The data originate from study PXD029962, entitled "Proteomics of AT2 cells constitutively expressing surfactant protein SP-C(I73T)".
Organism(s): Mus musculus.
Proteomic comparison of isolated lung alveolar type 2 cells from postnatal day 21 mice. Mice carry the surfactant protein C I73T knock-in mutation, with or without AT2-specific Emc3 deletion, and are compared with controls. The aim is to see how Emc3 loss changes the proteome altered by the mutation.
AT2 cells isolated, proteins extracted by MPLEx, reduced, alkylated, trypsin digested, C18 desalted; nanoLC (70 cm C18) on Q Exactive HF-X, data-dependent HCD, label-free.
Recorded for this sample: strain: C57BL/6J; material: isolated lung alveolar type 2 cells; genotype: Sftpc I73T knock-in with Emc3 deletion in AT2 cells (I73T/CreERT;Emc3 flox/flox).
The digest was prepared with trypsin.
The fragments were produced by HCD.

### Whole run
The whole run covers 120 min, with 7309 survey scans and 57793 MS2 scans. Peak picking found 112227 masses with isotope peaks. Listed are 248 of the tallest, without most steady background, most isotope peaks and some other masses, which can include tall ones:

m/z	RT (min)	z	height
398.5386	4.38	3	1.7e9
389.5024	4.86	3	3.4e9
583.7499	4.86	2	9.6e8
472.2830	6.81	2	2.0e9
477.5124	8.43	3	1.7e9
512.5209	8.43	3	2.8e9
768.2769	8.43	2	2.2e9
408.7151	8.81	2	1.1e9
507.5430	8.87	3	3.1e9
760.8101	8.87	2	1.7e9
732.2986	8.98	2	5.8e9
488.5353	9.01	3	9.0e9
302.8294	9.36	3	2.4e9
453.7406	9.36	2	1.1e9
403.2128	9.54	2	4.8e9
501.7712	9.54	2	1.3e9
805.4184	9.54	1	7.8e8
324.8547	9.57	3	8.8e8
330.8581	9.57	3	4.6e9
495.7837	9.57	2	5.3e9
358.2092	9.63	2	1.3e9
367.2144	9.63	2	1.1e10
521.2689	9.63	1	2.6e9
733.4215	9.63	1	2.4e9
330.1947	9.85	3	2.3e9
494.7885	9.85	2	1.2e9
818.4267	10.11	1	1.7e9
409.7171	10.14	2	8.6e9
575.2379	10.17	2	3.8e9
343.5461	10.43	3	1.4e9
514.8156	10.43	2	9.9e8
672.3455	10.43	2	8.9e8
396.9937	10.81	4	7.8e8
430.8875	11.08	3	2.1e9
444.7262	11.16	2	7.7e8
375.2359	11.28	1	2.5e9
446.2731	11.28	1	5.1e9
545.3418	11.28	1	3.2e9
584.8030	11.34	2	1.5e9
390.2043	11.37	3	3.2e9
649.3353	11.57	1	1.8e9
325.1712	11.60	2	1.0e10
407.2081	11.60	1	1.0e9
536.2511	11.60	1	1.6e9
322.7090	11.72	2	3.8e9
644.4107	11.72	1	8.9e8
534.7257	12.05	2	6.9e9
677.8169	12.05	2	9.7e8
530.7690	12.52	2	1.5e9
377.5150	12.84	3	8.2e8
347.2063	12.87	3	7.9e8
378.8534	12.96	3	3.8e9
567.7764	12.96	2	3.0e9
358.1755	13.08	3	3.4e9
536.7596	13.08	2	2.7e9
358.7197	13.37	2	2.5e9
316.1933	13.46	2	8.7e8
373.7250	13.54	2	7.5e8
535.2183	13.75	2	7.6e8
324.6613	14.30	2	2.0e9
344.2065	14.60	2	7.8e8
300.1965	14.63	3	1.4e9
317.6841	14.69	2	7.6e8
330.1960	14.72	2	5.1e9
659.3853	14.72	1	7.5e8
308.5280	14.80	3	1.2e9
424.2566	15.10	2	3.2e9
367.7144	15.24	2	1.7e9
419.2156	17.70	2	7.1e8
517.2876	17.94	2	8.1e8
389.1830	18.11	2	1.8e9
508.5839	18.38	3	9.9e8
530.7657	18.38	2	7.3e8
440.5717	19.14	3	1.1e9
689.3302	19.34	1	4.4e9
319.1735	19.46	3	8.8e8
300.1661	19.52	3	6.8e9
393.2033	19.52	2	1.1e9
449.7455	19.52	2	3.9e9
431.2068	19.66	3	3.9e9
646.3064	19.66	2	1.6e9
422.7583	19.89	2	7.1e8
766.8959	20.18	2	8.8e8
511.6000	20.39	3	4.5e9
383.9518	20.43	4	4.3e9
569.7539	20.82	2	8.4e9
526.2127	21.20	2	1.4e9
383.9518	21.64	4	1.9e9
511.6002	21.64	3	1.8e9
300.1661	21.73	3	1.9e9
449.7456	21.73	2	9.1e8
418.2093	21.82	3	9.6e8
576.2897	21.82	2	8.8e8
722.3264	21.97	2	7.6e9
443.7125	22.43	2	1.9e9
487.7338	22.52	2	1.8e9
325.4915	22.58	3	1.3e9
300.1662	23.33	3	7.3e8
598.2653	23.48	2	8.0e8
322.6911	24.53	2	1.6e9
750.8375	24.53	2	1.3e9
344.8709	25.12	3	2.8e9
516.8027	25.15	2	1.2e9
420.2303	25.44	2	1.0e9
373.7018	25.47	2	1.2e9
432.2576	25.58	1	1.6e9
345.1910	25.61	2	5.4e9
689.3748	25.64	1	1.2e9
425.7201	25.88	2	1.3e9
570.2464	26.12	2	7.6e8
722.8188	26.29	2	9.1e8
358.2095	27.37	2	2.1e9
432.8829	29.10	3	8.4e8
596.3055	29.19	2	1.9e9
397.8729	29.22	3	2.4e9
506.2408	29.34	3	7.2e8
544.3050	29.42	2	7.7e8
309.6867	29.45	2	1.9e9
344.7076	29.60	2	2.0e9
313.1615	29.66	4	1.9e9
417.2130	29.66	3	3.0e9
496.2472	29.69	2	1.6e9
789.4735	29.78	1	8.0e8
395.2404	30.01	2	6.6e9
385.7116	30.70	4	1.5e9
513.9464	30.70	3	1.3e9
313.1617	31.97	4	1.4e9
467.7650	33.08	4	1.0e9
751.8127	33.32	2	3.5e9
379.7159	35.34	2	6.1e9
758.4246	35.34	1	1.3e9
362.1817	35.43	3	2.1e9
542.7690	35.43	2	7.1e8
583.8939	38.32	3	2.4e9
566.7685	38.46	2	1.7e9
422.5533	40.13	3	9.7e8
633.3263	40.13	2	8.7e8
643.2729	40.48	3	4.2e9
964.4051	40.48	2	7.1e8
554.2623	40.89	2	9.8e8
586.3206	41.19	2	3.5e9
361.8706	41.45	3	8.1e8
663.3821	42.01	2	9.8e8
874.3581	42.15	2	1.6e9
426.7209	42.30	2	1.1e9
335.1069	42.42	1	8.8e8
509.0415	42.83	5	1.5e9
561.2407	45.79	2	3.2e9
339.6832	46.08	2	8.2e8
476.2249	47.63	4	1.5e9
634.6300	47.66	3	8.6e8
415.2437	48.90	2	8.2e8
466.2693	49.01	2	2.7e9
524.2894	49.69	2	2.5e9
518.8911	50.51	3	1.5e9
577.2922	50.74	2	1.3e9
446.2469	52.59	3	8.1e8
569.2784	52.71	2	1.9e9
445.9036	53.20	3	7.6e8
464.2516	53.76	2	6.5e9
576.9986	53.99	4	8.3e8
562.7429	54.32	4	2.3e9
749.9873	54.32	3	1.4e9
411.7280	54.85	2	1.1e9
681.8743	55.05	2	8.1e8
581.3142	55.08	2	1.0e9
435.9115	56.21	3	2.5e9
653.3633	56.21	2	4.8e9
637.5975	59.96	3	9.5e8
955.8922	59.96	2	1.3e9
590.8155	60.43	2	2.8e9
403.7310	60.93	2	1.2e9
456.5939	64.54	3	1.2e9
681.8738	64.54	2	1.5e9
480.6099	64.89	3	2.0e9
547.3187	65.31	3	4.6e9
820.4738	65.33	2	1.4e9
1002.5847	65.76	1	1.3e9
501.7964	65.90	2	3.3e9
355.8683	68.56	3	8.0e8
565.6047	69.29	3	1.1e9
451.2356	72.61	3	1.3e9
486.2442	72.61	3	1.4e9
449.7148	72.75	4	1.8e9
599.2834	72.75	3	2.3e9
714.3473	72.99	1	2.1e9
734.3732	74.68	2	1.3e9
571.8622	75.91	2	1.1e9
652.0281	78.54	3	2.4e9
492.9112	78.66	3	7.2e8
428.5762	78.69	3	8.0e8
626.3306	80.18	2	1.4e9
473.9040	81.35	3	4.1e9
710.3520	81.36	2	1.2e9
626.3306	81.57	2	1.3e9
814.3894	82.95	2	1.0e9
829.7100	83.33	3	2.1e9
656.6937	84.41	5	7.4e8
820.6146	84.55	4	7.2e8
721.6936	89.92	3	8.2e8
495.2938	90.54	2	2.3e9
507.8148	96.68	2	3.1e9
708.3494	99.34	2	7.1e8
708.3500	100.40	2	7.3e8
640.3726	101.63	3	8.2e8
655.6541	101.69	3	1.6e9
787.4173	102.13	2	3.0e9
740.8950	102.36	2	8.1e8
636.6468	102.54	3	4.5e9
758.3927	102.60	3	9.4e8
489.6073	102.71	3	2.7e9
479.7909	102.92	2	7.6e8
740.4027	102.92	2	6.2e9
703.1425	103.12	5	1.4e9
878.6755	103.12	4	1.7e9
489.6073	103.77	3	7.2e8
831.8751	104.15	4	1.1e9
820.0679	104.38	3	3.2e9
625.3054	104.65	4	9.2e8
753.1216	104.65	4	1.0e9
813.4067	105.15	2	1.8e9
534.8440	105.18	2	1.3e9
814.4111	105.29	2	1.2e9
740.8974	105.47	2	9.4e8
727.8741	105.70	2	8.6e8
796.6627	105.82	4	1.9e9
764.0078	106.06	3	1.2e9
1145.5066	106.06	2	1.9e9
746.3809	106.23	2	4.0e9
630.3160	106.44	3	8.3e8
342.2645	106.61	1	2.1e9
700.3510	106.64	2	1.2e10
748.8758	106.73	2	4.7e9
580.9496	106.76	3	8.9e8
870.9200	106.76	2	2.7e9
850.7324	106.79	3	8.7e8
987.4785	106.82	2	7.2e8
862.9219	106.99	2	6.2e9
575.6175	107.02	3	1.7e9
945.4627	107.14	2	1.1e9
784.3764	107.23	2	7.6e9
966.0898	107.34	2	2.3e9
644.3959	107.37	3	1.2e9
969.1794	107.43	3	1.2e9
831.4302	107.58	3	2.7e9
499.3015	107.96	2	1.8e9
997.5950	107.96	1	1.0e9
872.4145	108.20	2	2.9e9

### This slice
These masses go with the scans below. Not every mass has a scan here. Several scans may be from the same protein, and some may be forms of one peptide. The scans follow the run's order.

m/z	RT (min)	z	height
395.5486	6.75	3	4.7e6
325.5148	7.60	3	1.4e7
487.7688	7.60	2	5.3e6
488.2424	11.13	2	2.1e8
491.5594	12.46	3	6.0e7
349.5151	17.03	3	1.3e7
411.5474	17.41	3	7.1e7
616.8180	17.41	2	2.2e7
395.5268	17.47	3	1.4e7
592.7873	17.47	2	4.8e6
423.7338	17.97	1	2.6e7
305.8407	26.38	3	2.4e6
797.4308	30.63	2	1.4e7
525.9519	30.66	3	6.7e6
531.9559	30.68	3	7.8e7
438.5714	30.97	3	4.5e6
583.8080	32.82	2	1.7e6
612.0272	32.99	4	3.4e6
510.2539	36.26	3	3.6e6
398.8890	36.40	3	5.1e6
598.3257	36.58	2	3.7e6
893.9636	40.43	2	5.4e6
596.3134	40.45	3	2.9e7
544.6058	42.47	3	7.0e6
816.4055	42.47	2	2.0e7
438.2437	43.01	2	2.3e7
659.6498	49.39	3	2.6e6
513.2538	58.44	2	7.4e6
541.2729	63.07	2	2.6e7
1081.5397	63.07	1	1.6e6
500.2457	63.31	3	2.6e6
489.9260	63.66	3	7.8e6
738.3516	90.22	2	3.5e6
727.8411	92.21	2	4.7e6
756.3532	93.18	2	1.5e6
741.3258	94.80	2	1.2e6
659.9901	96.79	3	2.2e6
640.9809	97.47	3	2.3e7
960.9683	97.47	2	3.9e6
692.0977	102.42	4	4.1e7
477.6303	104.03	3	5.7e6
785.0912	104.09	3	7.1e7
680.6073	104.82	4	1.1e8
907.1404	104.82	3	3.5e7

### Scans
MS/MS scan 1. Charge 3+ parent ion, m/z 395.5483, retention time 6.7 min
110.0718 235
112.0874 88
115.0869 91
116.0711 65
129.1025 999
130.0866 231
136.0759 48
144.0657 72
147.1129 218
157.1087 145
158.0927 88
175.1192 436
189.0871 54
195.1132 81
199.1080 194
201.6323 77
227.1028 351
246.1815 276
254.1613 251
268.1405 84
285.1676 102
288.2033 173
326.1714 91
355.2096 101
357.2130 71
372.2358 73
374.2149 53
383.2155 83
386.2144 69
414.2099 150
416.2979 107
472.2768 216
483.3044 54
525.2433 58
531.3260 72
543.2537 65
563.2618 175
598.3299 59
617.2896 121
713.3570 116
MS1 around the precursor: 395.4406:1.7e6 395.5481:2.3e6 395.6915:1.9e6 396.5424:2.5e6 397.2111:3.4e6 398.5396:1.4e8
Interpreted peaks: 112.0874 is imm R-NH3; 129.1025 is y1-H2O+; 130.0866 is y1-NH3+; 147.1129 is y1+; 246.1815 is y2+; 254.1613 is b2+; 326.1714 is internal PEV; 355.2096 is b3+; 357.2130 is y3-H2O+; 472.2768 is y4+; 483.3044 is b4+; 598.3299 is b5+; 713.3570 is b6+
Call: RPTKDDPEVK (0.99)
Probable second peptide in the scan: RQEENDKLR, 3+, precursor 396.54. Ions: 175.1192 is y1+; 285.1676 is b2+; 288.2033 is y2+; 414.2099 is b3+; 416.2979 is y3+; 531.3260 is y4+; 543.2537 is b4+

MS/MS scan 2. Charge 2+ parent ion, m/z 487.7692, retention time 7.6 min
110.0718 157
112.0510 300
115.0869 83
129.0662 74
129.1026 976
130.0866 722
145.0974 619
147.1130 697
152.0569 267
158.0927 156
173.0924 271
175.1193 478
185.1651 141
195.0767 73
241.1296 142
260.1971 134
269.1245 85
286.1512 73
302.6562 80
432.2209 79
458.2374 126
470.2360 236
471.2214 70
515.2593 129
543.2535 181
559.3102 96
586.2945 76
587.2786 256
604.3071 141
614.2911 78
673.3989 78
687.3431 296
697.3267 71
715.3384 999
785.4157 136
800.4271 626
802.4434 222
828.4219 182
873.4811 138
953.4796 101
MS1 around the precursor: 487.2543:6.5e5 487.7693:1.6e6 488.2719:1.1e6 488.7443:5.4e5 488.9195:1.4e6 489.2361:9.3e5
Interpreted peaks: 129.1026 is y1-H2O+; 130.0866 is y1-NH3+; 145.0974 is a2+; 147.1130 is y1+; 173.0924 is b2+; 260.1971 is y2+; 286.1512 is internal ER; 458.2374 is b4+; 543.2535 is internal EREQ; 587.2786 is b5+; 673.3989 is y5+; 687.3431 is a6+; 697.3267 is b6-H2O+; 715.3384 is b6+; 785.4157 is y6-NH3+; 800.4271 is a7+; 802.4434 is y6+; 828.4219 is b7+; 873.4811 is y7+
Call: TAEREQIK (0.99)

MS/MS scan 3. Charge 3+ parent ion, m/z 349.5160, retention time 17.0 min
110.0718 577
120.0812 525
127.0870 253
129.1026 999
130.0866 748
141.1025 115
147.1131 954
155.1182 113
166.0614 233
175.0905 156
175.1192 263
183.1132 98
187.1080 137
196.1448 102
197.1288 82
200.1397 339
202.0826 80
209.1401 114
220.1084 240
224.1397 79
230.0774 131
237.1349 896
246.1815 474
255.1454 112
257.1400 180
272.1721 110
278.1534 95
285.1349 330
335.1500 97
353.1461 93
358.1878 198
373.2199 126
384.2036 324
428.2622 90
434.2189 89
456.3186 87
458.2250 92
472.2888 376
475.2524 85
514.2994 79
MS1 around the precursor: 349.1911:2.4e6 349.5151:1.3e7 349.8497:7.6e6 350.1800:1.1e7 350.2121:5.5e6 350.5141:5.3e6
Interpreted peaks: 110.0718 is imm H; 120.0812 is imm F; 129.1026 is y1-H2O+; 130.0866 is y1-NH3+; 147.1131 is y1+; 202.0826 is internal SN; 209.1401 is a2+; 230.0774 is internal ND; 237.1349 is b2+; 246.1815 is y2+; 257.1400 is internal HF-CO; 285.1349 is internal HF; 335.1500 is b6-NH3++; 384.2036 is b3+; 458.2250 is y4-NH3+; 475.2524 is y4+
Call: VHFTSNDVK (0.99)

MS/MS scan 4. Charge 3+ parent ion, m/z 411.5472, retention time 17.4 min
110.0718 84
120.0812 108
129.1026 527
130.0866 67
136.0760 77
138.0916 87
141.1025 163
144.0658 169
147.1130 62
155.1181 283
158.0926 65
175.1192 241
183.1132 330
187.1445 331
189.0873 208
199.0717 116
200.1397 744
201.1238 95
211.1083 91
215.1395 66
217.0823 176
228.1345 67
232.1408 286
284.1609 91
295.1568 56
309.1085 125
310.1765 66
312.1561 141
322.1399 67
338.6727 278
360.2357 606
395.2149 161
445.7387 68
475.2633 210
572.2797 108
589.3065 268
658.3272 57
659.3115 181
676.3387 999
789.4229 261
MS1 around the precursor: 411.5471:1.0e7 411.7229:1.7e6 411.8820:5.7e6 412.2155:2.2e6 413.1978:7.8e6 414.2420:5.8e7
Interpreted peaks: 158.0926 is y1-NH3+; 175.1192 is y1+; 183.1132 is internal LS-H2O; 187.1445 is internal TL-CO; 189.0873 is internal DT-CO; 199.0717 is internal DT-H2O; 200.1397 is a2+; 201.1238 is internal LS; 211.1083 is b2-NH3+; 215.1395 is internal TL; 217.0823 is internal DT; 228.1345 is b2+; 232.1408 is y2+; 295.1568 is y5++; 338.6727 is y6++; 360.2357 is y3+; 395.2149 is y7++; 445.7387 is y8++; 475.2633 is y4+; 572.2797 is y5-NH3+; 589.3065 is y5+; 658.3272 is y6-H2O+; 659.3115 is y6-NH3+; 676.3387 is y6+; 789.4229 is y7+
Call: NLDTLSNDKGR (0.99)

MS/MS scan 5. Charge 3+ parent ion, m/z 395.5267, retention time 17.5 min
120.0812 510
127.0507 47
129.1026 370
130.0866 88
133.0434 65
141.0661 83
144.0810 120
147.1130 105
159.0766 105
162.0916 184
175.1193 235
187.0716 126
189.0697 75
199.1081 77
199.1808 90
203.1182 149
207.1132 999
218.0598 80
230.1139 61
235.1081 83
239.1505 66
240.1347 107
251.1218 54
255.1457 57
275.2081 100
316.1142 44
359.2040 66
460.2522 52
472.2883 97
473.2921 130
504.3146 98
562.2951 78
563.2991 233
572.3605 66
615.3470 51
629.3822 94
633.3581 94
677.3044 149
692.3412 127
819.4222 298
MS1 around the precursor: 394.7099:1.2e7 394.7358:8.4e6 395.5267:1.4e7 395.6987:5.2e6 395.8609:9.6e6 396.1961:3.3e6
Interpreted peaks: 120.0812 is imm F; 129.1026 is y1-H2O+; 130.0866 is y1-NH3+; 147.1130 is y1+; 159.0766 is internal GE-CO; 187.0716 is internal GE; 189.0697 is internal MG; 207.1132 is a2+; 230.1139 is internal TQ; 235.1081 is b2+; 275.2081 is y2+; 316.1142 is internal GEE; 504.3146 is y4+; 615.3470 is y5-H2O+; 633.3581 is y5+; 819.4222 is y7+
Call: SFMGEETQKK (0.99)

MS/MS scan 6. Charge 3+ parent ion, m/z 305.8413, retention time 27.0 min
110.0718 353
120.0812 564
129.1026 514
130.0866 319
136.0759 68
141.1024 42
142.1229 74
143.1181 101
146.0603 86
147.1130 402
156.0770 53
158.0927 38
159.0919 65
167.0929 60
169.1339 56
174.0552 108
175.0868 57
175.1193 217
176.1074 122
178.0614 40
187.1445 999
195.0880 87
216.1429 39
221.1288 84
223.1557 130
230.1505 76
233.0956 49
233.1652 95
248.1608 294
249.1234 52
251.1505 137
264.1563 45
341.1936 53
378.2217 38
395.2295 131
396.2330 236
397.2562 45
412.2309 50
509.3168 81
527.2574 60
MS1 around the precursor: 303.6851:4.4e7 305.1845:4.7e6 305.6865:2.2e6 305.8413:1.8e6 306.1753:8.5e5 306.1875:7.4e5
Interpreted peaks: 110.0718 is imm H; 120.0812 is imm F; 129.1026 is y1-H2O+; 130.0866 is y1-NH3+; 147.1130 is y1+; 341.1936 is y3+; 412.2309 is y4+; 527.2574 is y5+
Call: KFLDAGHK (0.99)

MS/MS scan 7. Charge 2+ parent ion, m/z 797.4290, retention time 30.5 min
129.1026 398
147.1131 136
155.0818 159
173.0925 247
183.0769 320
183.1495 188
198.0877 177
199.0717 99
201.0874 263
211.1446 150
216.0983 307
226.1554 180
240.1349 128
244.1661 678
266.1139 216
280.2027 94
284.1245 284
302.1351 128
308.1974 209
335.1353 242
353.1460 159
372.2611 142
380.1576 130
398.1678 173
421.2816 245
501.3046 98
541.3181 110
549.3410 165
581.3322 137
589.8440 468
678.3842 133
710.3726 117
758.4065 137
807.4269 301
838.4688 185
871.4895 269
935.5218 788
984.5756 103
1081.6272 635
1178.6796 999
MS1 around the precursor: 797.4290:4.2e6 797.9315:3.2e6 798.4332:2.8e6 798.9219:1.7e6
Interpreted peaks: 129.1026 is y1-H2O+; 147.1131 is y1+; 173.0925 is a2+; 183.0769 is b2-H2O+; 183.1495 is internal PI-CO; 198.0877 is internal TN-H2O; 201.0874 is b2+; 211.1446 is internal PI; 216.0983 is internal TN; 226.1554 is y2-H2O+; 244.1661 is y2+; 284.1245 is b3-H2O+; 302.1351 is b3+; 308.1974 is internal PPI; 372.2611 is y3+; 398.1678 is b4-H2O+; 421.2816 is internal PPII; 501.3046 is y4+; 541.3181 is y9++; 549.3410 is internal PPIIQ; 581.3322 is y10-NH3++; 589.8440 is y10++; 678.3842 is internal PPIIQE; 710.3726 is internal PIIQEE; 758.4065 is y6+; 871.4895 is y7+; 984.5756 is y8+; 1081.6272 is y9+; 1178.6796 is y10+
Call: EATNPPIIQEEKPK (0.99)

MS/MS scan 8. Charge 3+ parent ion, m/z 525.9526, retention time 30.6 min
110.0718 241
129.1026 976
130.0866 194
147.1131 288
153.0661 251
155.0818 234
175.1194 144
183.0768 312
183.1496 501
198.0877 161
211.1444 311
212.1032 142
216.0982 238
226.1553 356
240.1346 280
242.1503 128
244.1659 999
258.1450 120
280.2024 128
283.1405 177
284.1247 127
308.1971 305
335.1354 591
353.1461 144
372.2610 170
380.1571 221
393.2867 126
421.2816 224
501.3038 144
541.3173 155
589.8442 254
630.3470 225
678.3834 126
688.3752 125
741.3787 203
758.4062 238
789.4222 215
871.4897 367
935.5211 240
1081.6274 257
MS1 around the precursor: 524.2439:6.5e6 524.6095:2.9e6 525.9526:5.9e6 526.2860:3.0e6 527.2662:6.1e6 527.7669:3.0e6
Compared with scan 7, the neutral mass is about 18.01 Da lighter. The peaks in common include that scan's y2+, y3+, y4+, y6+, y7+, y9+, y9++ and y10++. Shifted by that mass: that scan's b3+ to 284.1247.
Interpreted peaks: 129.1026 is y1-H2O+; 130.0866 is y1-NH3+; 147.1131 is y1+; 155.0818 is internal AT(-18.01); 183.0768 is b2-H2O+; 183.1496 is internal PI-CO; 198.0877 is internal T(-18.01)N; 211.1444 is internal PI; 212.1032 is internal NP; 226.1553 is y2-H2O+; 240.1346 is internal EK-H2O; 242.1503 is y4-H2O++; 244.1659 is y2+; 258.1450 is internal EK; 284.1247 is b3+; 308.1971 is internal PPI; 372.2610 is y3+; 380.1571 is b4-H2O+; 421.2816 is internal PPII; 501.3038 is y4+; 541.3173 is y9++; 589.8442 is y10++; 630.3470 is y5+; 678.3834 is internal PPIIQE; 741.3787 is y6-NH3+; 758.4062 is y6+; 871.4897 is y7+; 1081.6274 is y9+
Call: EAT(-18.01)NPPIIQEEKPK (0.75) or E(-18.01)ATNPPIIQEEKPK (0.10) or none of these (0.15)

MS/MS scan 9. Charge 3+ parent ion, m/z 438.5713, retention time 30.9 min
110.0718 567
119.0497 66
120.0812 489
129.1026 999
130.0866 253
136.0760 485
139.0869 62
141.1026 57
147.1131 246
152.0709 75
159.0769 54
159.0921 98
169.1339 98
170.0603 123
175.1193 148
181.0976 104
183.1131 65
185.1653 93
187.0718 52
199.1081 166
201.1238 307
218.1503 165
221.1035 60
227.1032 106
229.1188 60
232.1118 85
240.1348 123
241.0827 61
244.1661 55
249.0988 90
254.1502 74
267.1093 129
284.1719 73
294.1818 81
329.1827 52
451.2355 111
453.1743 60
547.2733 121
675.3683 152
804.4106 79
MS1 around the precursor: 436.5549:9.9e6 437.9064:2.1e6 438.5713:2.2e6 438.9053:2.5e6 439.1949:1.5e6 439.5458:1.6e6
Interpreted peaks: 129.1026 is y1-H2O+; 130.0866 is y1-NH3+; 147.1131 is y1+; 159.0769 is a2+; 187.0718 is b2+; 201.1238 is y2-NH3+; 218.1503 is y2+; 329.1827 is y3-H2O+; 451.2355 is y8++; 547.2733 is y5+; 675.3683 is y6+; 804.4106 is y7+
Call: EGILPEKAEEAK (0.99)

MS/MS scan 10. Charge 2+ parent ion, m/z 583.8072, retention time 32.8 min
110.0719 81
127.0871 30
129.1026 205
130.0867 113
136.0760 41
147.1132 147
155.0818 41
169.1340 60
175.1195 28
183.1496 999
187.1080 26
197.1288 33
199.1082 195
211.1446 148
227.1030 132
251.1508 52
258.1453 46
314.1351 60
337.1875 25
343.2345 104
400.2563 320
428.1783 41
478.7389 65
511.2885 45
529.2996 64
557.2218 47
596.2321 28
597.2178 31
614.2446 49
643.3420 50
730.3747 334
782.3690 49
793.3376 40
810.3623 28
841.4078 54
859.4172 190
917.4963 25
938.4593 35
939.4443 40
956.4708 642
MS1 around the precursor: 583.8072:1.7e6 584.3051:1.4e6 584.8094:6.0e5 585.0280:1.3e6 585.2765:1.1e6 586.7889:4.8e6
Interpreted peaks: 127.0871 is internal GP-CO; 129.1026 is y1-H2O+; 130.0867 is y1-NH3+; 147.1132 is y1+; 155.0818 is internal GP; 169.1340 is internal PV-CO; 183.1496 is a2+; 197.1288 is internal PV; 199.1082 is internal PE-CO; 211.1446 is b2+; 227.1030 is internal PE; 314.1351 is internal PES; 343.2345 is y3+; 400.2563 is y4+; 428.1783 is internal PESN; 478.7389 is y9++; 511.2885 is y5-H2O+; 529.2996 is y5+; 557.2218 is internal PESNE; 614.2446 is internal PESNEG; 643.3420 is y6+; 730.3747 is y7+; 841.4078 is y8-H2O+; 859.4172 is y8+; 938.4593 is y9-H2O+; 939.4443 is y9-NH3+; 956.4708 is y9+
Call: PIPESNEGPVK (0.99)

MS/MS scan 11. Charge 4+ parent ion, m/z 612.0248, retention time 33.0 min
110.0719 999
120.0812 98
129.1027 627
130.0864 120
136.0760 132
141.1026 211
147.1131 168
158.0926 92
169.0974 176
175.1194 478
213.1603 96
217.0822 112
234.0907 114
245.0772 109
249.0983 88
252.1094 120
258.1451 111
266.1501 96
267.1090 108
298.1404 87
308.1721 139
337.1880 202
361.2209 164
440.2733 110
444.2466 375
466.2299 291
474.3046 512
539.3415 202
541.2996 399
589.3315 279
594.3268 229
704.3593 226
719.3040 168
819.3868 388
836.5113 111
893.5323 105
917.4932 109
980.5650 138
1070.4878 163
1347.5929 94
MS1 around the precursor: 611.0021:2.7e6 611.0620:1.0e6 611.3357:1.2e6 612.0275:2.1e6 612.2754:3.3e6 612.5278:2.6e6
Interpreted peaks: 110.0719 is imm H; 136.0760 is imm Y; 158.0926 is y1-NH3+; 175.1194 is y1+; 234.0907 is a2+; 249.0983 is internal EH-H2O; 252.1094 is internal HN; 258.1451 is internal KE; 267.1090 is internal EH; 361.2209 is y3+; 474.3046 is y4+; 589.3315 is y5+; 704.3593 is y6+; 719.3040 is b6+; 819.3868 is y7+; 1070.4878 is y10+; 1347.5929 is y12+
Call: C(+57.02)TKEEAIEHNYGGHDDDLSVR (0.90)

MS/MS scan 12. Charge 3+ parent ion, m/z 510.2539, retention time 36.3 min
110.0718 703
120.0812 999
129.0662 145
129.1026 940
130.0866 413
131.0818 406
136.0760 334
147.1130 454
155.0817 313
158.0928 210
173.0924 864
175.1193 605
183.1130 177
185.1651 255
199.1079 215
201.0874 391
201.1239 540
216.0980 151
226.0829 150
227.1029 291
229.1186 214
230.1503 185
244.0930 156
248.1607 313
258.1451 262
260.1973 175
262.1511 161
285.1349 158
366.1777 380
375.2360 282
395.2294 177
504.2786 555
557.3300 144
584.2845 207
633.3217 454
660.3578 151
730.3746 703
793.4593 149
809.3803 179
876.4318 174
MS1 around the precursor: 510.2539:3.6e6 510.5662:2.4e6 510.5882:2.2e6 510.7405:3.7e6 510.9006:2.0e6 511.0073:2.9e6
Interpreted peaks: 110.0718 is imm H; 120.0812 is imm F; 158.0928 is y1-NH3+; 175.1193 is y1+; 199.1079 is internal PE-CO; 201.1239 is a2+; 216.0980 is internal SQ; 227.1029 is internal PE; 229.1186 is b2+; 285.1349 is internal HF; 366.1777 is b3+; 375.2360 is y3+; 504.2786 is y4+; 584.2845 is b5+; 633.3217 is y5+; 730.3746 is y6+
Call: VEHFASQPEESLR (0.99)

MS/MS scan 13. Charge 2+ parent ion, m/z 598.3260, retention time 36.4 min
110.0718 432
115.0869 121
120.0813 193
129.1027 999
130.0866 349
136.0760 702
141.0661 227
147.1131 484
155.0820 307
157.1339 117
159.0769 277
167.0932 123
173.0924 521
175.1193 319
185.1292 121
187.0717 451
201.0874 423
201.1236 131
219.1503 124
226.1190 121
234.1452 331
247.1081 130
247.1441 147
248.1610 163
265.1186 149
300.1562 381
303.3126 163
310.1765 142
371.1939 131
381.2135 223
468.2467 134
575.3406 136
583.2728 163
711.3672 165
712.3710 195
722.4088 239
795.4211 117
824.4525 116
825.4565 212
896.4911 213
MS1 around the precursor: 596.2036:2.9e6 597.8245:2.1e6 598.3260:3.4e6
Interpreted peaks: 129.1027 is y1-H2O+; 130.0866 is y1-NH3+; 136.0760 is imm Y; 147.1131 is y1+; 159.0769 is a2+; 187.0717 is b2+; 234.1452 is y2+; 300.1562 is b3+; 371.1939 is b4+; 468.2467 is y4+; 583.2728 is y5+; 711.3672 is y6+; 712.3710 is y6+ iso1; 824.4525 is y7+; 825.4565 is y7+ iso1
Call: GELALKDAYSK via the M+1 peak (0.99)

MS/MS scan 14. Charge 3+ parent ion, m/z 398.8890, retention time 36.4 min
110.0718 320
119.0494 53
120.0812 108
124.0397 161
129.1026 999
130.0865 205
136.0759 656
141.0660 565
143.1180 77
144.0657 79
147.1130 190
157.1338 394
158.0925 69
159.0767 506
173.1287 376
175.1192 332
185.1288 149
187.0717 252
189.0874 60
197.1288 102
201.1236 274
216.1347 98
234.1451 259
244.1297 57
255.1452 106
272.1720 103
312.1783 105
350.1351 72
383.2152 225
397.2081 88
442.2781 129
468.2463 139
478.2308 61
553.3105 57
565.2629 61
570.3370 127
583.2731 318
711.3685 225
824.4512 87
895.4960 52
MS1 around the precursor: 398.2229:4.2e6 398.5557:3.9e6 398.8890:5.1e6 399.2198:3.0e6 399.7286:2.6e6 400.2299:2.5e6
Interpreted peaks: 129.1026 is y1-H2O+; 130.0865 is y1-NH3+; 136.0759 is imm Y; 147.1130 is y1+; 159.0767 is a2+; 187.0717 is b2+; 216.1347 is y2-H2O+; 234.1451 is y2+; 350.1351 is internal DAY; 397.2081 is y3+; 468.2463 is y4+; 478.2308 is internal KDAY; 565.2629 is y5-H2O+; 583.2731 is y5+; 711.3685 is y6+; 824.4512 is y7+; 895.4960 is y8+
Call: GELALKDAYSK (0.90)

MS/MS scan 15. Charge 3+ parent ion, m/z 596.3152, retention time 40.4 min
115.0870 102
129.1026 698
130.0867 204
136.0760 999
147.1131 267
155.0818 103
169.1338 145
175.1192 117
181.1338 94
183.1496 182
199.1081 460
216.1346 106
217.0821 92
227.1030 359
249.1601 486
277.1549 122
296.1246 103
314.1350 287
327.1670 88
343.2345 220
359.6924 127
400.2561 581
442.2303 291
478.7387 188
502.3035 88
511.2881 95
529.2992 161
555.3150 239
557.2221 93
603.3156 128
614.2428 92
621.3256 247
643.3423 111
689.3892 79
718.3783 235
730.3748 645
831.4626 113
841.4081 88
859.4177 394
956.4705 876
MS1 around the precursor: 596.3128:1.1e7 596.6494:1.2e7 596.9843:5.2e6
Relative to scan 10, this peptide measures about 620.32 Da heavier. Shared peaks include that scan's y3+, y4+, y5+, y6+, y7+, y8+, y9+ and y9++. Shifted by that mass: scan 10's b2+ to 831.4626 (b7+ here).
Interpreted peaks: 129.1026 is y1-H2O+; 130.0867 is y1-NH3+; 136.0760 is imm Y; 147.1131 is y1+; 155.0818 is internal GP; 199.1081 is internal EP-CO; 216.1346 is internal KS; 217.0821 is internal SE; 227.1030 is internal EP; 249.1601 is a2+; 277.1549 is b2+; 296.1246 is internal SEP-H2O; 314.1350 is internal SEP; 343.2345 is y3+; 359.6924 is b6++; 400.2561 is y4+; 442.2303 is internal KSEP; 478.7387 is y9++; 511.2881 is y5-H2O+; 529.2992 is y5+; 557.2221 is internal PESNE; 603.3156 is b5-H2O+; 614.2428 is internal PESNEG; 621.3256 is b5+; 643.3423 is y6+; 718.3783 is b6+; 730.3748 is y7+; 831.4626 is b7+; 841.4081 is y8-H2O+; 859.4177 is y8+; 956.4705 is y9+
Call: YLKSEPIPESNEGPVK (0.99)

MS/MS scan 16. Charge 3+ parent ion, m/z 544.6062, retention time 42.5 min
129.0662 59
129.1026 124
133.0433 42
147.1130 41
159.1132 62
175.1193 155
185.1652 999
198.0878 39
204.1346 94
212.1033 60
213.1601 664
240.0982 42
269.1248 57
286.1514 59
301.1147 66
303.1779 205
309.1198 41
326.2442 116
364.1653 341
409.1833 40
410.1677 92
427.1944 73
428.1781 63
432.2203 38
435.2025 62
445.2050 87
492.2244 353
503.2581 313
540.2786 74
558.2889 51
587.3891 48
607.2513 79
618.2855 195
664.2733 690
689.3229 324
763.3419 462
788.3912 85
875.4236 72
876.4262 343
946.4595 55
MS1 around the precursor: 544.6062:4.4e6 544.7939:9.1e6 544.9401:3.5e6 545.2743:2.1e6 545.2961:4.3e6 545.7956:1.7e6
Interpreted peaks: 175.1193 is y1+; 198.0878 is b2-H2O+; 286.1514 is y2-NH3+; 303.1779 is y2+; 427.1944 is b4-H2O+; 428.1781 is b4-NH3+; 432.2203 is y3+; 445.2050 is b4+; 503.2581 is y4+; 540.2786 is b5-H2O+; 558.2889 is b5+; 618.2855 is y5+; 689.3229 is y6+; 788.3912 is y7+; 875.4236 is y8+; 946.4595 is y9+
Call: QSQTLQASVADAEQR (0.99)

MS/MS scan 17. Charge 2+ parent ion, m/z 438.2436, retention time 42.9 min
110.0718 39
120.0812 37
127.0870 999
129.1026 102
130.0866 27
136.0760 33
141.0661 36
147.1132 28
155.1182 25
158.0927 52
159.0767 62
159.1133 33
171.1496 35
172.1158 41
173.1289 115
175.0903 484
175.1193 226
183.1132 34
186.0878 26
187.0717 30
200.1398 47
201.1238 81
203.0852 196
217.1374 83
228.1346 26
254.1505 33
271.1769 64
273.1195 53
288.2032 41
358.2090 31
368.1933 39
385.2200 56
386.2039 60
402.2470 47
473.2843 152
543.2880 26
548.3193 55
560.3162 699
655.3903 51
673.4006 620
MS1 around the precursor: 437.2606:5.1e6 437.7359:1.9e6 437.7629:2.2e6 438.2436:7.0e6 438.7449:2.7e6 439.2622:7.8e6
Interpreted peaks: 141.0661 is internal SA-H2O; 158.0927 is y1-NH3+; 159.0767 is internal SA; 173.1289 is internal LS-CO; 175.0903 is a2+; 175.1193 is y1+; 183.1132 is internal LS-H2O; 186.0878 is internal AN; 200.1398 is internal NI-CO; 201.1238 is internal LS; 203.0852 is b2+; 228.1346 is internal NI; 271.1769 is y2-NH3+; 273.1195 is internal SAN; 288.2032 is y2+; 385.2200 is y3-NH3+; 386.2039 is internal LSAN; 402.2470 is y3+; 473.2843 is y4+; 543.2880 is y5-NH3+; 560.3162 is y5+; 655.3903 is y6-H2O+; 673.4006 is y6+
Call: AMLSANIR (0.95)

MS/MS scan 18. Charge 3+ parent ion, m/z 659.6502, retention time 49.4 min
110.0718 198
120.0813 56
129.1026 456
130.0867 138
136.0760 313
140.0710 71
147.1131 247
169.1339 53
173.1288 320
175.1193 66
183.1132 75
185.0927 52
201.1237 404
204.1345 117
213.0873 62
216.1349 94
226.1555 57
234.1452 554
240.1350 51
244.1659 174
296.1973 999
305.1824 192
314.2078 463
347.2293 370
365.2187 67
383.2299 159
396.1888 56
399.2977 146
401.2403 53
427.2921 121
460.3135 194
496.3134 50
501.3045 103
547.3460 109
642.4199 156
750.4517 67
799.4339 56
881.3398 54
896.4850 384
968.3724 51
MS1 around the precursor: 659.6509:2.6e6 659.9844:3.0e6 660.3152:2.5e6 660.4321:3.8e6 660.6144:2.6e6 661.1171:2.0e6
Interpreted peaks: 110.0718 is imm H; 129.1026 is y1-H2O+; 130.0867 is y1-NH3+; 147.1131 is y1+; 173.1288 is a2+; 183.1132 is b2-H2O+; 185.0927 is internal PS; 201.1237 is b2+; 204.1345 is y2+; 296.1973 is b3-H2O+; 305.1824 is y3+; 314.2078 is b3+; 396.1888 is internal NPPS; 501.3045 is y5+; 799.4339 is y8+; 896.4850 is y9+
Call: LSLDDDGNHNPPSNPVTGK (0.90)

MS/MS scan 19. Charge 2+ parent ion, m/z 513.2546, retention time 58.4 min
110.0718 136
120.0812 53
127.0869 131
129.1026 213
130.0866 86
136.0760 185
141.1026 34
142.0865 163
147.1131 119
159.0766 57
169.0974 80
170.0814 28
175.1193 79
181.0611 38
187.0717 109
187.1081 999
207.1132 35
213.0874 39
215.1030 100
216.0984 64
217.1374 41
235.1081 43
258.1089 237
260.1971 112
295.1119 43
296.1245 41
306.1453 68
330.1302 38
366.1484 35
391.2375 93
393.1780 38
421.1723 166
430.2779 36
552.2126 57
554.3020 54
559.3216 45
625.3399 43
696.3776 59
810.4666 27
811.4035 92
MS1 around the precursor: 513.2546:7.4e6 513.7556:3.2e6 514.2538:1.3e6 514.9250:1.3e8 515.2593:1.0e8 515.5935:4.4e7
Interpreted peaks: 129.1026 is y1-H2O+; 130.0866 is y1-NH3+; 136.0760 is imm Y; 147.1131 is y1+; 159.0766 is internal DA-CO; 187.0717 is internal DA; 187.1081 is a2+; 207.1132 is internal AY-CO; 215.1030 is b2+; 235.1081 is internal AY; 258.1089 is internal DAA; 260.1971 is y2+; 295.1119 is internal YM; 306.1453 is internal AAY; 330.1302 is b3+; 366.1484 is internal AYM; 391.2375 is y3+; 421.1723 is internal DAAY; 554.3020 is y4+; 625.3399 is y5+; 696.3776 is y6+; 811.4035 is y7+
Call: DVDAAYMIK (0.99)

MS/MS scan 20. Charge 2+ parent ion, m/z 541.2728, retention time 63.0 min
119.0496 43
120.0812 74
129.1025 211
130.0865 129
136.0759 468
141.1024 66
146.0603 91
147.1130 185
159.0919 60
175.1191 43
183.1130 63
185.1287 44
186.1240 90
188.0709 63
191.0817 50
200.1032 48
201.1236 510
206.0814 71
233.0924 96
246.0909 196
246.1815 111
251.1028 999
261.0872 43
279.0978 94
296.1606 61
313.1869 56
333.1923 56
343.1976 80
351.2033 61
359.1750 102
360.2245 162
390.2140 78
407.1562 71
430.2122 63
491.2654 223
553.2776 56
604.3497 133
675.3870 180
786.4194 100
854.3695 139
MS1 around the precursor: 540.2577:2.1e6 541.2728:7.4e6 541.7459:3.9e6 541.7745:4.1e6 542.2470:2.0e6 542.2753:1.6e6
Interpreted peaks: 129.1025 is y1-H2O+; 130.0865 is y1-NH3+; 136.0759 is imm Y; 147.1130 is y1+; 185.1287 is internal AL; 200.1032 is internal QA; 246.0909 is internal MN; 246.1815 is y2+; 251.1028 is a2+; 261.0872 is b2-H2O+; 279.0978 is b2+; 313.1869 is internal QAL; 343.1976 is y3-NH3+; 359.1750 is internal LMN; 360.2245 is y3+; 407.1562 is b3+; 430.2122 is internal ALMN; 491.2654 is y4+; 604.3497 is y5+; 675.3870 is y6+; 786.4194 is y7-NH3+
Call: DYQALMNVK (0.99)

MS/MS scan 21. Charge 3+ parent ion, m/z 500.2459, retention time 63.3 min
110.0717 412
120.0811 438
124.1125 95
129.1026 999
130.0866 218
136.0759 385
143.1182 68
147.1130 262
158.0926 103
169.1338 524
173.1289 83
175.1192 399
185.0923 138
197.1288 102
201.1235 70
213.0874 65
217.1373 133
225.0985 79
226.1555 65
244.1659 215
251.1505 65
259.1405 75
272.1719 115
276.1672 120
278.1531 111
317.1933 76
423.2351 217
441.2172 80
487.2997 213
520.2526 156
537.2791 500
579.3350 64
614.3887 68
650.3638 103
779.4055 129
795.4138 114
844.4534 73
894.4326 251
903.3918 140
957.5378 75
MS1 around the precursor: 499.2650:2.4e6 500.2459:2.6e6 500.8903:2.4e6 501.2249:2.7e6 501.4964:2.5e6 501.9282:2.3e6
Interpreted peaks: 120.0811 is imm F; 158.0926 is y1-NH3+; 175.1192 is y1+; 213.0874 is b2-CH4SO+; 259.1405 is y2-NH3+; 276.1672 is y2+; 423.2351 is y3+; 520.2526 is y4-NH3+; 537.2791 is y4+; 650.3638 is y5+; 779.4055 is y6+; 894.4326 is y7+
Call: M(+15.99)ESLKDEINFTR (0.99)

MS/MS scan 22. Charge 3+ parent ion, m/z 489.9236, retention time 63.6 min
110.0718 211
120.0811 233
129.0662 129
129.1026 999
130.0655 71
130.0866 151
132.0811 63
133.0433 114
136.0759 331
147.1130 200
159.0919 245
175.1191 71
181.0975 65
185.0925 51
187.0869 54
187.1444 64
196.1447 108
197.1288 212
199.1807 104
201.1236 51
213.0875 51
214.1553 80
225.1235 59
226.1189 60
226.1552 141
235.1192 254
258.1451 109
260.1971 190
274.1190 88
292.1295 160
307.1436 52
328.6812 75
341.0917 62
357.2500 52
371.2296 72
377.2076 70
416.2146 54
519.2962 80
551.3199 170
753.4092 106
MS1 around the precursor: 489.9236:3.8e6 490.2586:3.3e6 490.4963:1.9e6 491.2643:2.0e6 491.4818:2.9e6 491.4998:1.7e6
Interpreted peaks: 129.1026 is y1-H2O+; 130.0866 is y1-NH3+; 136.0759 is imm Y; 147.1130 is y1+; 159.0919 is imm W; 258.1451 is b5++; 260.1971 is y2+; 371.2296 is y3-NH3+; 416.2146 is b4+; 551.3199 is y4+
Call: SKAEVESWYQIK (0.90)

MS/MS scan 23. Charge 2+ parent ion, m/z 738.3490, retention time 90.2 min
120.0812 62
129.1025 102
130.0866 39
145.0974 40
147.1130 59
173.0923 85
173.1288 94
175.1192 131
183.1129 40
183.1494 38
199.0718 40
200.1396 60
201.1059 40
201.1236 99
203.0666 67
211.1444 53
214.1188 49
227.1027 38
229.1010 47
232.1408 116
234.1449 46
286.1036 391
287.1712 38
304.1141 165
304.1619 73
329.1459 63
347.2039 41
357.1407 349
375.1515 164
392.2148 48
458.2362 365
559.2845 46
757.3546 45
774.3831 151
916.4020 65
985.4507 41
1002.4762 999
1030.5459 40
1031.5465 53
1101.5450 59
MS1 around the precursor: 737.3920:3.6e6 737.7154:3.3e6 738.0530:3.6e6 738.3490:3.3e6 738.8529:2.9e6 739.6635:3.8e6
Interpreted peaks: 145.0974 is internal TA-CO; 173.0923 is internal TA; 175.1192 is y1+; 183.1494 is internal PL-CO; 201.1059 is internal PM-CO; 203.0666 is b2+; 211.1444 is internal PL; 229.1010 is internal PM; 286.1036 is b3-H2O+; 304.1141 is b3+; 304.1619 is y2+; 357.1407 is b4-H2O+; 375.1515 is b4+; 757.3546 is y6-NH3+; 774.3831 is y6+; 985.4507 is y8-NH3+; 1002.4762 is y8+; 1101.5450 is y9+
Call: SDTAVPMPLMEER (0.99)

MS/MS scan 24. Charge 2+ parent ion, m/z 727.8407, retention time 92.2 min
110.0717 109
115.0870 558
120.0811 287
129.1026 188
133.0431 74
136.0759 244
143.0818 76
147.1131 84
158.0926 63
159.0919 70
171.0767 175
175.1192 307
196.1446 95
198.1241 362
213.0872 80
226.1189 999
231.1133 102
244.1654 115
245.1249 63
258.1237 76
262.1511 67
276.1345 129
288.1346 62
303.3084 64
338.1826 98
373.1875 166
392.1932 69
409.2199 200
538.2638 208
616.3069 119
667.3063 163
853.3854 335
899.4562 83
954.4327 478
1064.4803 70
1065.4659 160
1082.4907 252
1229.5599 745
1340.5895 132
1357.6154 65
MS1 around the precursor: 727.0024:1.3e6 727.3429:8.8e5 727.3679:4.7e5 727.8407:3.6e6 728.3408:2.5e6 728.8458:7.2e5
Interpreted peaks: 120.0811 is imm F; 158.0926 is y1-NH3+; 159.0919 is imm W; 175.1192 is y1+; 198.1241 is a2+; 226.1189 is b2+; 245.1249 is y2-NH3+; 262.1511 is y2+; 276.1345 is internal QF; 288.1346 is internal TW; 373.1875 is b3+; 392.1932 is y3-NH3+; 409.2199 is y3+; 538.2638 is y4+; 667.3063 is y5+; 853.3854 is y6+; 954.4327 is y7+; 1064.4803 is y8-H2O+; 1065.4659 is y8-NH3+; 1082.4907 is y8+; 1229.5599 is y9+; 1340.5895 is y10-NH3+; 1357.6154 is y10+
Call: PQFQTWEEFSR (0.99)

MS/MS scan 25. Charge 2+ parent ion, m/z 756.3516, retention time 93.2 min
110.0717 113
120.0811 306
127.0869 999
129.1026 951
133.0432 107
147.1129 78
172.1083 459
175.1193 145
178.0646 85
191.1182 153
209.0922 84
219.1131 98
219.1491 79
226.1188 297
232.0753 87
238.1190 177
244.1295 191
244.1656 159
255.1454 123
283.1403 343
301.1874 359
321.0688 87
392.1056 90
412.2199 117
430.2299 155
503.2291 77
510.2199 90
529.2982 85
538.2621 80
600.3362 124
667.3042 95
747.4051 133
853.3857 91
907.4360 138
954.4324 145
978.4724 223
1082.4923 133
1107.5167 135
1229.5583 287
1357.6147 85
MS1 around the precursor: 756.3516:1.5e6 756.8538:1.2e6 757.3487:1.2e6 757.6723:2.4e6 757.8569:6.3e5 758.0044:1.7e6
Against scan 24, the neutral mass is about 57.02 Da heavier. The peaks in common include scan 24's y1+, y4+, y5+, y6+, y7+, y8+, y9+ and y10+. Shifted by that mass: scan 24's b2+ to 283.1403.
Interpreted peaks: 120.0811 is imm F; 127.0869 is a1+; 175.1193 is y1+; 255.1454 is a2+; 283.1403 is b2+; 538.2621 is y4+; 667.3042 is y5+; 853.3857 is y6+; 954.4324 is y7+; 1082.4923 is y8+; 1229.5583 is y9+; 1357.6147 is y10+
Call: (+57.02)-PQFQTWEEFSR (0.85) or none of these (0.15)

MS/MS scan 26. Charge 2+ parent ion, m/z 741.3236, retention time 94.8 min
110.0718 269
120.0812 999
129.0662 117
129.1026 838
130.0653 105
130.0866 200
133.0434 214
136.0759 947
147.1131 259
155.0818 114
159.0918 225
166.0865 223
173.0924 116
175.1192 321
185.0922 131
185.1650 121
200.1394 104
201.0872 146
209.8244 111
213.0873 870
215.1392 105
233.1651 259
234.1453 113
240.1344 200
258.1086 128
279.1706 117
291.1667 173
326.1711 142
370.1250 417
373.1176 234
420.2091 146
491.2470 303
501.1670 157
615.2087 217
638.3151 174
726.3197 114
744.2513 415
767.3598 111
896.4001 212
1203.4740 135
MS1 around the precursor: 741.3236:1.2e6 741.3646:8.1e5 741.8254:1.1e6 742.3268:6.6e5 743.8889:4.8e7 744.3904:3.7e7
Interpreted peaks: 120.0812 is imm F; 133.0434 is imm C(cam); 159.0918 is imm W; 166.0865 is y1+; 240.1344 is b2-H2O+; 279.1706 is y2+; 326.1711 is internal PDI; 373.1176 is internal C(+57.02)PD; 491.2470 is y4+; 726.3197 is b6-H2O+; 1203.4740 is b10+
Call: EKQDWGSC(+57.02)PDIF (0.90)

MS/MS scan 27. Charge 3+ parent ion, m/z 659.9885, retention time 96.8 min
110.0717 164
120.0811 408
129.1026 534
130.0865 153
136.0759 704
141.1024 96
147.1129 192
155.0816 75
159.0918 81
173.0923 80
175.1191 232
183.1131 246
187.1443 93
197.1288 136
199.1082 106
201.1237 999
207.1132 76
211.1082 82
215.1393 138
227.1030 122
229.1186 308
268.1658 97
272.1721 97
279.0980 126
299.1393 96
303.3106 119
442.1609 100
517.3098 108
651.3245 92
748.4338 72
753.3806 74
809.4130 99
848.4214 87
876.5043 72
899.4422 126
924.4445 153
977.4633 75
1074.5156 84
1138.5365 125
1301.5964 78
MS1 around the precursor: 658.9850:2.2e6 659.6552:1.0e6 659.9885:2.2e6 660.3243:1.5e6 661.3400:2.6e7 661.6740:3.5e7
Interpreted peaks: 129.1026 is y1-H2O+; 130.0865 is y1-NH3+; 136.0759 is imm Y; 147.1129 is y1+; 155.0816 is internal TA-H2O; 173.0923 is internal TA; 187.1443 is internal LT-CO; 197.1288 is internal LT-H2O; 201.1237 is a2+; 211.1082 is b2-H2O+; 215.1393 is internal LT; 229.1186 is b2+; 279.0980 is internal YD; 442.1609 is internal YYD; 517.3098 is y4+; 809.4130 is y6+; 924.4445 is y7+; 1138.5365 is y9+; 1301.5964 is y10+
Call: DLLTAYYDVDYEK(+57.02)NAK (0.40) or none of these (0.60)

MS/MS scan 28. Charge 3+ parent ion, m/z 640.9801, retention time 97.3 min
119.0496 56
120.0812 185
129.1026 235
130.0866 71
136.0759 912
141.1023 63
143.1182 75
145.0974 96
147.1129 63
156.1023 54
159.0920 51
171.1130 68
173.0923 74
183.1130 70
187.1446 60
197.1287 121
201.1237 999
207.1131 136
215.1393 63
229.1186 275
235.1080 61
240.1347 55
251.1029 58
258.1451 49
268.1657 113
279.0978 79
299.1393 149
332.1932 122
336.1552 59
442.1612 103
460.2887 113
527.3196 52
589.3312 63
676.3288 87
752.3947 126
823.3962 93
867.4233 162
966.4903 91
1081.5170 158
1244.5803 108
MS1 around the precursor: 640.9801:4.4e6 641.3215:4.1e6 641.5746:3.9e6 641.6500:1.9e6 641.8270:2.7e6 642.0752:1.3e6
Interpreted peaks: 129.1026 is y1-H2O+; 130.0866 is y1-NH3+; 136.0759 is imm Y; 145.0974 is internal TA-CO; 147.1129 is y1+; 173.0923 is internal TA; 187.1446 is internal LT-CO; 197.1287 is internal LT-H2O; 201.1237 is a2+; 207.1131 is internal AY-CO; 215.1393 is internal LT; 229.1186 is b2+; 235.1080 is internal AY; 240.1347 is internal EK-H2O; 251.1029 is internal YD-CO; 258.1451 is internal EK; 279.0978 is internal YD; 332.1932 is y3+; 336.1552 is internal TAY; 442.1612 is internal YYD; 460.2887 is y4+; 589.3312 is y5+; 752.3947 is y6+; 867.4233 is y7+; 966.4903 is y8+; 1081.5170 is y9+; 1244.5803 is y10+
Call: DLLTAYYDVDYEKNAK (0.99)

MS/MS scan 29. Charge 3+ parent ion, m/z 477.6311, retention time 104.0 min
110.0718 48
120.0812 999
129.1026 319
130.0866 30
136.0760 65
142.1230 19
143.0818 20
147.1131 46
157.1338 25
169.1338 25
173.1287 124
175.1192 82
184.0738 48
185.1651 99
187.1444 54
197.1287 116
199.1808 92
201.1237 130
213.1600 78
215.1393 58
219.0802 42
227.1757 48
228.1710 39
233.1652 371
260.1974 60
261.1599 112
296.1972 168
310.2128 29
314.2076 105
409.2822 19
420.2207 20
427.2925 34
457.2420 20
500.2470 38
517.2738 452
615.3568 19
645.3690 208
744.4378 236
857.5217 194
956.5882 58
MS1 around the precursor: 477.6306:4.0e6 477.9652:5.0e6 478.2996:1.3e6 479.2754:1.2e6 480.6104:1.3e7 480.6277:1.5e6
Interpreted peaks: 120.0812 is imm F; 173.1287 is internal TV-CO; 175.1192 is y1+; 185.1651 is internal VL-CO; 187.1444 is internal LT-CO; 197.1287 is internal LT-H2O; 199.1808 is internal LL-CO; 201.1237 is internal TV; 213.1600 is internal VL; 215.1393 is internal LT; 227.1757 is internal LL; 228.1710 is internal VK; 233.1652 is a2+; 261.1599 is b2+; 296.1972 is internal LTV-H2O; 314.2076 is internal LTV; 420.2207 is y4+; 427.2925 is internal LLTV; 500.2470 is y5-NH3+; 517.2738 is y5+; 645.3690 is y6+; 744.4378 is y7+; 857.5217 is y8+; 956.5882 is y9+
Call: FLLTVLVKPSGTR (0.99)

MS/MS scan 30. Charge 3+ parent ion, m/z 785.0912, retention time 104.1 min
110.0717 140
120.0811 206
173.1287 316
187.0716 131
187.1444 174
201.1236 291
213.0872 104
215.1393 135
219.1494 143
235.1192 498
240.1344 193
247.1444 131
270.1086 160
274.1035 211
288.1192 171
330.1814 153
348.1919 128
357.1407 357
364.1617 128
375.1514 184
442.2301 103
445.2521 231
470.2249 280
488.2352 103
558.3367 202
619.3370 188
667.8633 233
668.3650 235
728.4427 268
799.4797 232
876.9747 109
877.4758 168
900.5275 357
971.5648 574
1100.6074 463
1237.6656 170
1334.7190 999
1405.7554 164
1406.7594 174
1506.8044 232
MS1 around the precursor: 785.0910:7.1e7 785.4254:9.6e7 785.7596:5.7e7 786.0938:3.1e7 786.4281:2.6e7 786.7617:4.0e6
Interpreted peaks: 110.0717 is imm H; 120.0811 is imm F; 173.1287 is a2+; 187.0716 is internal GE; 187.1444 is internal TI-CO; 201.1236 is b2+; 215.1393 is internal TI; 219.1494 is internal FV-CO; 235.1192 is internal PH; 240.1344 is b3-H2O+; 247.1444 is internal FV; 270.1086 is internal GET-H2O; 274.1035 is internal SGE; 288.1192 is internal GET; 330.1814 is internal FVT-H2O; 348.1919 is internal FVT; 364.1617 is internal PHE; 375.1514 is internal SGET; 445.2521 is y4+; 470.2249 is b5-H2O+; 488.2352 is b5+; 558.3367 is y5+; 619.3370 is y12++; 667.8633 is y13++; 668.3650 is y13++ iso1; 728.4427 is y7+; 799.4797 is y8+; 876.9747 is y17++; 877.4758 is y17++ iso1; 900.5275 is y9+; 971.5648 is y10+; 1100.6074 is y11+; 1237.6656 is y12+; 1334.7190 is y13+; 1405.7554 is y14+; 1406.7594 is y14+ iso1; 1506.8044 is y15+
Call: ISGETIFVTAPHEATAGIIGVNR (0.99)

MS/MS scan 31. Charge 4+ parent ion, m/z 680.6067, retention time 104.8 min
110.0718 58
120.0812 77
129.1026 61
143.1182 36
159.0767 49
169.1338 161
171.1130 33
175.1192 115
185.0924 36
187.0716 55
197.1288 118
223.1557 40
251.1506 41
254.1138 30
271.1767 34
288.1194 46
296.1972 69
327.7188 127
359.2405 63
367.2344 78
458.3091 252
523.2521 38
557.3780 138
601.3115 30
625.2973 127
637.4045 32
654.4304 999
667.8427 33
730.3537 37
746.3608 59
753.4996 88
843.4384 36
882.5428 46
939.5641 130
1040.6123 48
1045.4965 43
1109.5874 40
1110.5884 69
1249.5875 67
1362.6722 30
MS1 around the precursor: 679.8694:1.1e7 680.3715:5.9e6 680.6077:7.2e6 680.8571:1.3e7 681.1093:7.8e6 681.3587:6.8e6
Interpreted peaks: 110.0718 is imm H; 120.0812 is imm F; 143.1182 is internal GL-CO; 159.0767 is internal TG; 169.1338 is internal VP-CO; 171.1130 is internal GL; 175.1192 is y1+; 187.0716 is internal GE; 197.1288 is internal VP; 271.1767 is y2-NH3+; 288.1194 is internal TGE; 296.1972 is internal VPV; 327.7188 is y6++; 359.2405 is y3+; 367.2344 is internal PVVA; 458.3091 is y4+; 523.2521 is b9++; 557.3780 is y5+; 601.3115 is b5+; 625.2973 is b11++; 637.4045 is y6-NH3+; 654.4304 is y6+; 730.3537 is b6+; 746.3608 is b13++; 753.4996 is y7+; 843.4384 is b7+; 882.5428 is y8+; 939.5641 is y9+; 1040.6123 is y10+; 1045.4965 is b9+; 1249.5875 is b11+; 1362.6722 is b12+
Call: KTFSHELSDFGLESTTGEVPVVAIR (0.99)

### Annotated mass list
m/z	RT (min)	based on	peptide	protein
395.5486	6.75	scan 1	RPTKDDPEVK	Trip10
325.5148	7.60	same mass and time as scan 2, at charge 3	TAEREQIK	Krt4 (or a close relative), a contaminant
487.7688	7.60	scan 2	TAEREQIK	Krt4 (or a close relative), a contaminant
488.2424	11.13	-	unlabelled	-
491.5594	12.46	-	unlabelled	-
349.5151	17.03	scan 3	VHFTSNDVK	Cxadr
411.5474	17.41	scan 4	NLDTLSNDKGR	Krt4 (or a close relative), a contaminant
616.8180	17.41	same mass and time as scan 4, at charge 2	NLDTLSNDKGR	Krt4 (or a close relative), a contaminant
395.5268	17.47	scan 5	SFMGEETQKK	Sec14l4
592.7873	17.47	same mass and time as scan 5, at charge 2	SFMGEETQKK	Sec14l4
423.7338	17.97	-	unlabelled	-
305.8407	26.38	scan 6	KFLDAGHK	Pdia3
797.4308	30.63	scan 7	EATNPPIIQEEKPK	Pdia3
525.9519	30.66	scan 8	EAT(-18.01)NPPIIQEEKPK (site uncertain)	Pdia3
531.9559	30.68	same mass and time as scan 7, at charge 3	EATNPPIIQEEKPK	Pdia3
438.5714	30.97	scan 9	EGILPEKAEEAK	Ensa
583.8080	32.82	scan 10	PIPESNEGPVK	Pdia3
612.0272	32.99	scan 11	C(+57.02)TKEEAIEHNYGGHDDDLSVR	Usp7
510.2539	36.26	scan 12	VEHFASQPEESLR	Mab21l4
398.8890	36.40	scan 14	GELALKDAYSK	Krt4 (or a close relative), a contaminant
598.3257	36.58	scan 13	GELALKDAYSK via the M+1 peak	Krt4 (or a close relative), a contaminant
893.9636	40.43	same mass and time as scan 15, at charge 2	YLKSEPIPESNEGPVK	Pdia3
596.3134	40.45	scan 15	YLKSEPIPESNEGPVK	Pdia3
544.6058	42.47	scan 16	QSQTLQASVADAEQR	Krt4 (or a close relative), a contaminant
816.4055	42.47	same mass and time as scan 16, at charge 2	QSQTLQASVADAEQR	Krt4 (or a close relative), a contaminant
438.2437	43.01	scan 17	AMLSANIR	Cltc
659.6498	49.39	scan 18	LSLDDDGNHNPPSNPVTGK	Bltp3b
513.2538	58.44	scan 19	DVDAAYMIK	Krt4 (or a close relative), a contaminant
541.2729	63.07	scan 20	DYQALMNVK	Krt4 (or a close relative), a contaminant
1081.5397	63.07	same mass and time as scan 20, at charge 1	DYQALMNVK	Krt4 (or a close relative), a contaminant
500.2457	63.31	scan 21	M(+15.99)ESLKDEINFTR	Krt4 (or a close relative), a contaminant
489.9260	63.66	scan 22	SKAEVESWYQIK	Krt4 (or a close relative), a contaminant
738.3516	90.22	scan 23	SDTAVPMPLMEER	QNG1
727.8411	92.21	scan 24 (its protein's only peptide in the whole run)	PQFQTWEEFSR	Srp9 (rests on one peptide)
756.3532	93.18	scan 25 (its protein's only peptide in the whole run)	(+57.02)-PQFQTWEEFSR	Srp9 (rests on one peptide)
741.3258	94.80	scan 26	EKQDWGSC(+57.02)PDIF	Osbp
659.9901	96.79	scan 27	DLLTAYYDVDYEK(+57.02)NAK (only a guess)	Pdia3, if the peptide is right
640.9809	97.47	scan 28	DLLTAYYDVDYEKNAK	Pdia3
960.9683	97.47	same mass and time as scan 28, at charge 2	DLLTAYYDVDYEKNAK	Pdia3
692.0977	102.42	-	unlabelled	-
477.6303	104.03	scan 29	FLLTVLVKPSGTR	Cxadr
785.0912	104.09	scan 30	ISGETIFVTAPHEATAGIIGVNR	Cltc
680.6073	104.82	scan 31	KTFSHELSDFGLESTTGEVPVVAIR	Pdia3
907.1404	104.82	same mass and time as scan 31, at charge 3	KTFSHELSDFGLESTTGEVPVVAIR	Pdia3

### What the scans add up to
- Scans 2, 4, 13, 14, 16, 19, 20, 21 and 22: 8 peptides of Keratin, type II cytoskeletal 4 (Krt4, P07744), a common contaminant. These scans cover residues 144-151, 207-217, 256-264, 271-282, 331-342, 384-409 and 430-438 of its 525 residues.
- Scans 3 and 29: 2 peptides of Coxsackievirus and adenovirus receptor homolog (Cxadr, P97792). These scans cover residues 91-99 and 133-145 of its 365 residues.
- Scans 6, 7, 8, 10, 15, 28 and 31: 6 peptides of Protein disulfide-isomerase A3 (Pdia3, P27773). These scans cover residues 259-274, 289-296, 305-329, 364-379 and 483-496 of its 505 residues. Scan 27 may belong here too.
- Scans 17 and 30: 2 peptides of Clathrin heavy chain 1 (Cltc, Q68FD5). These scans cover residues 298-320 and 669-676 of its 1675 residues.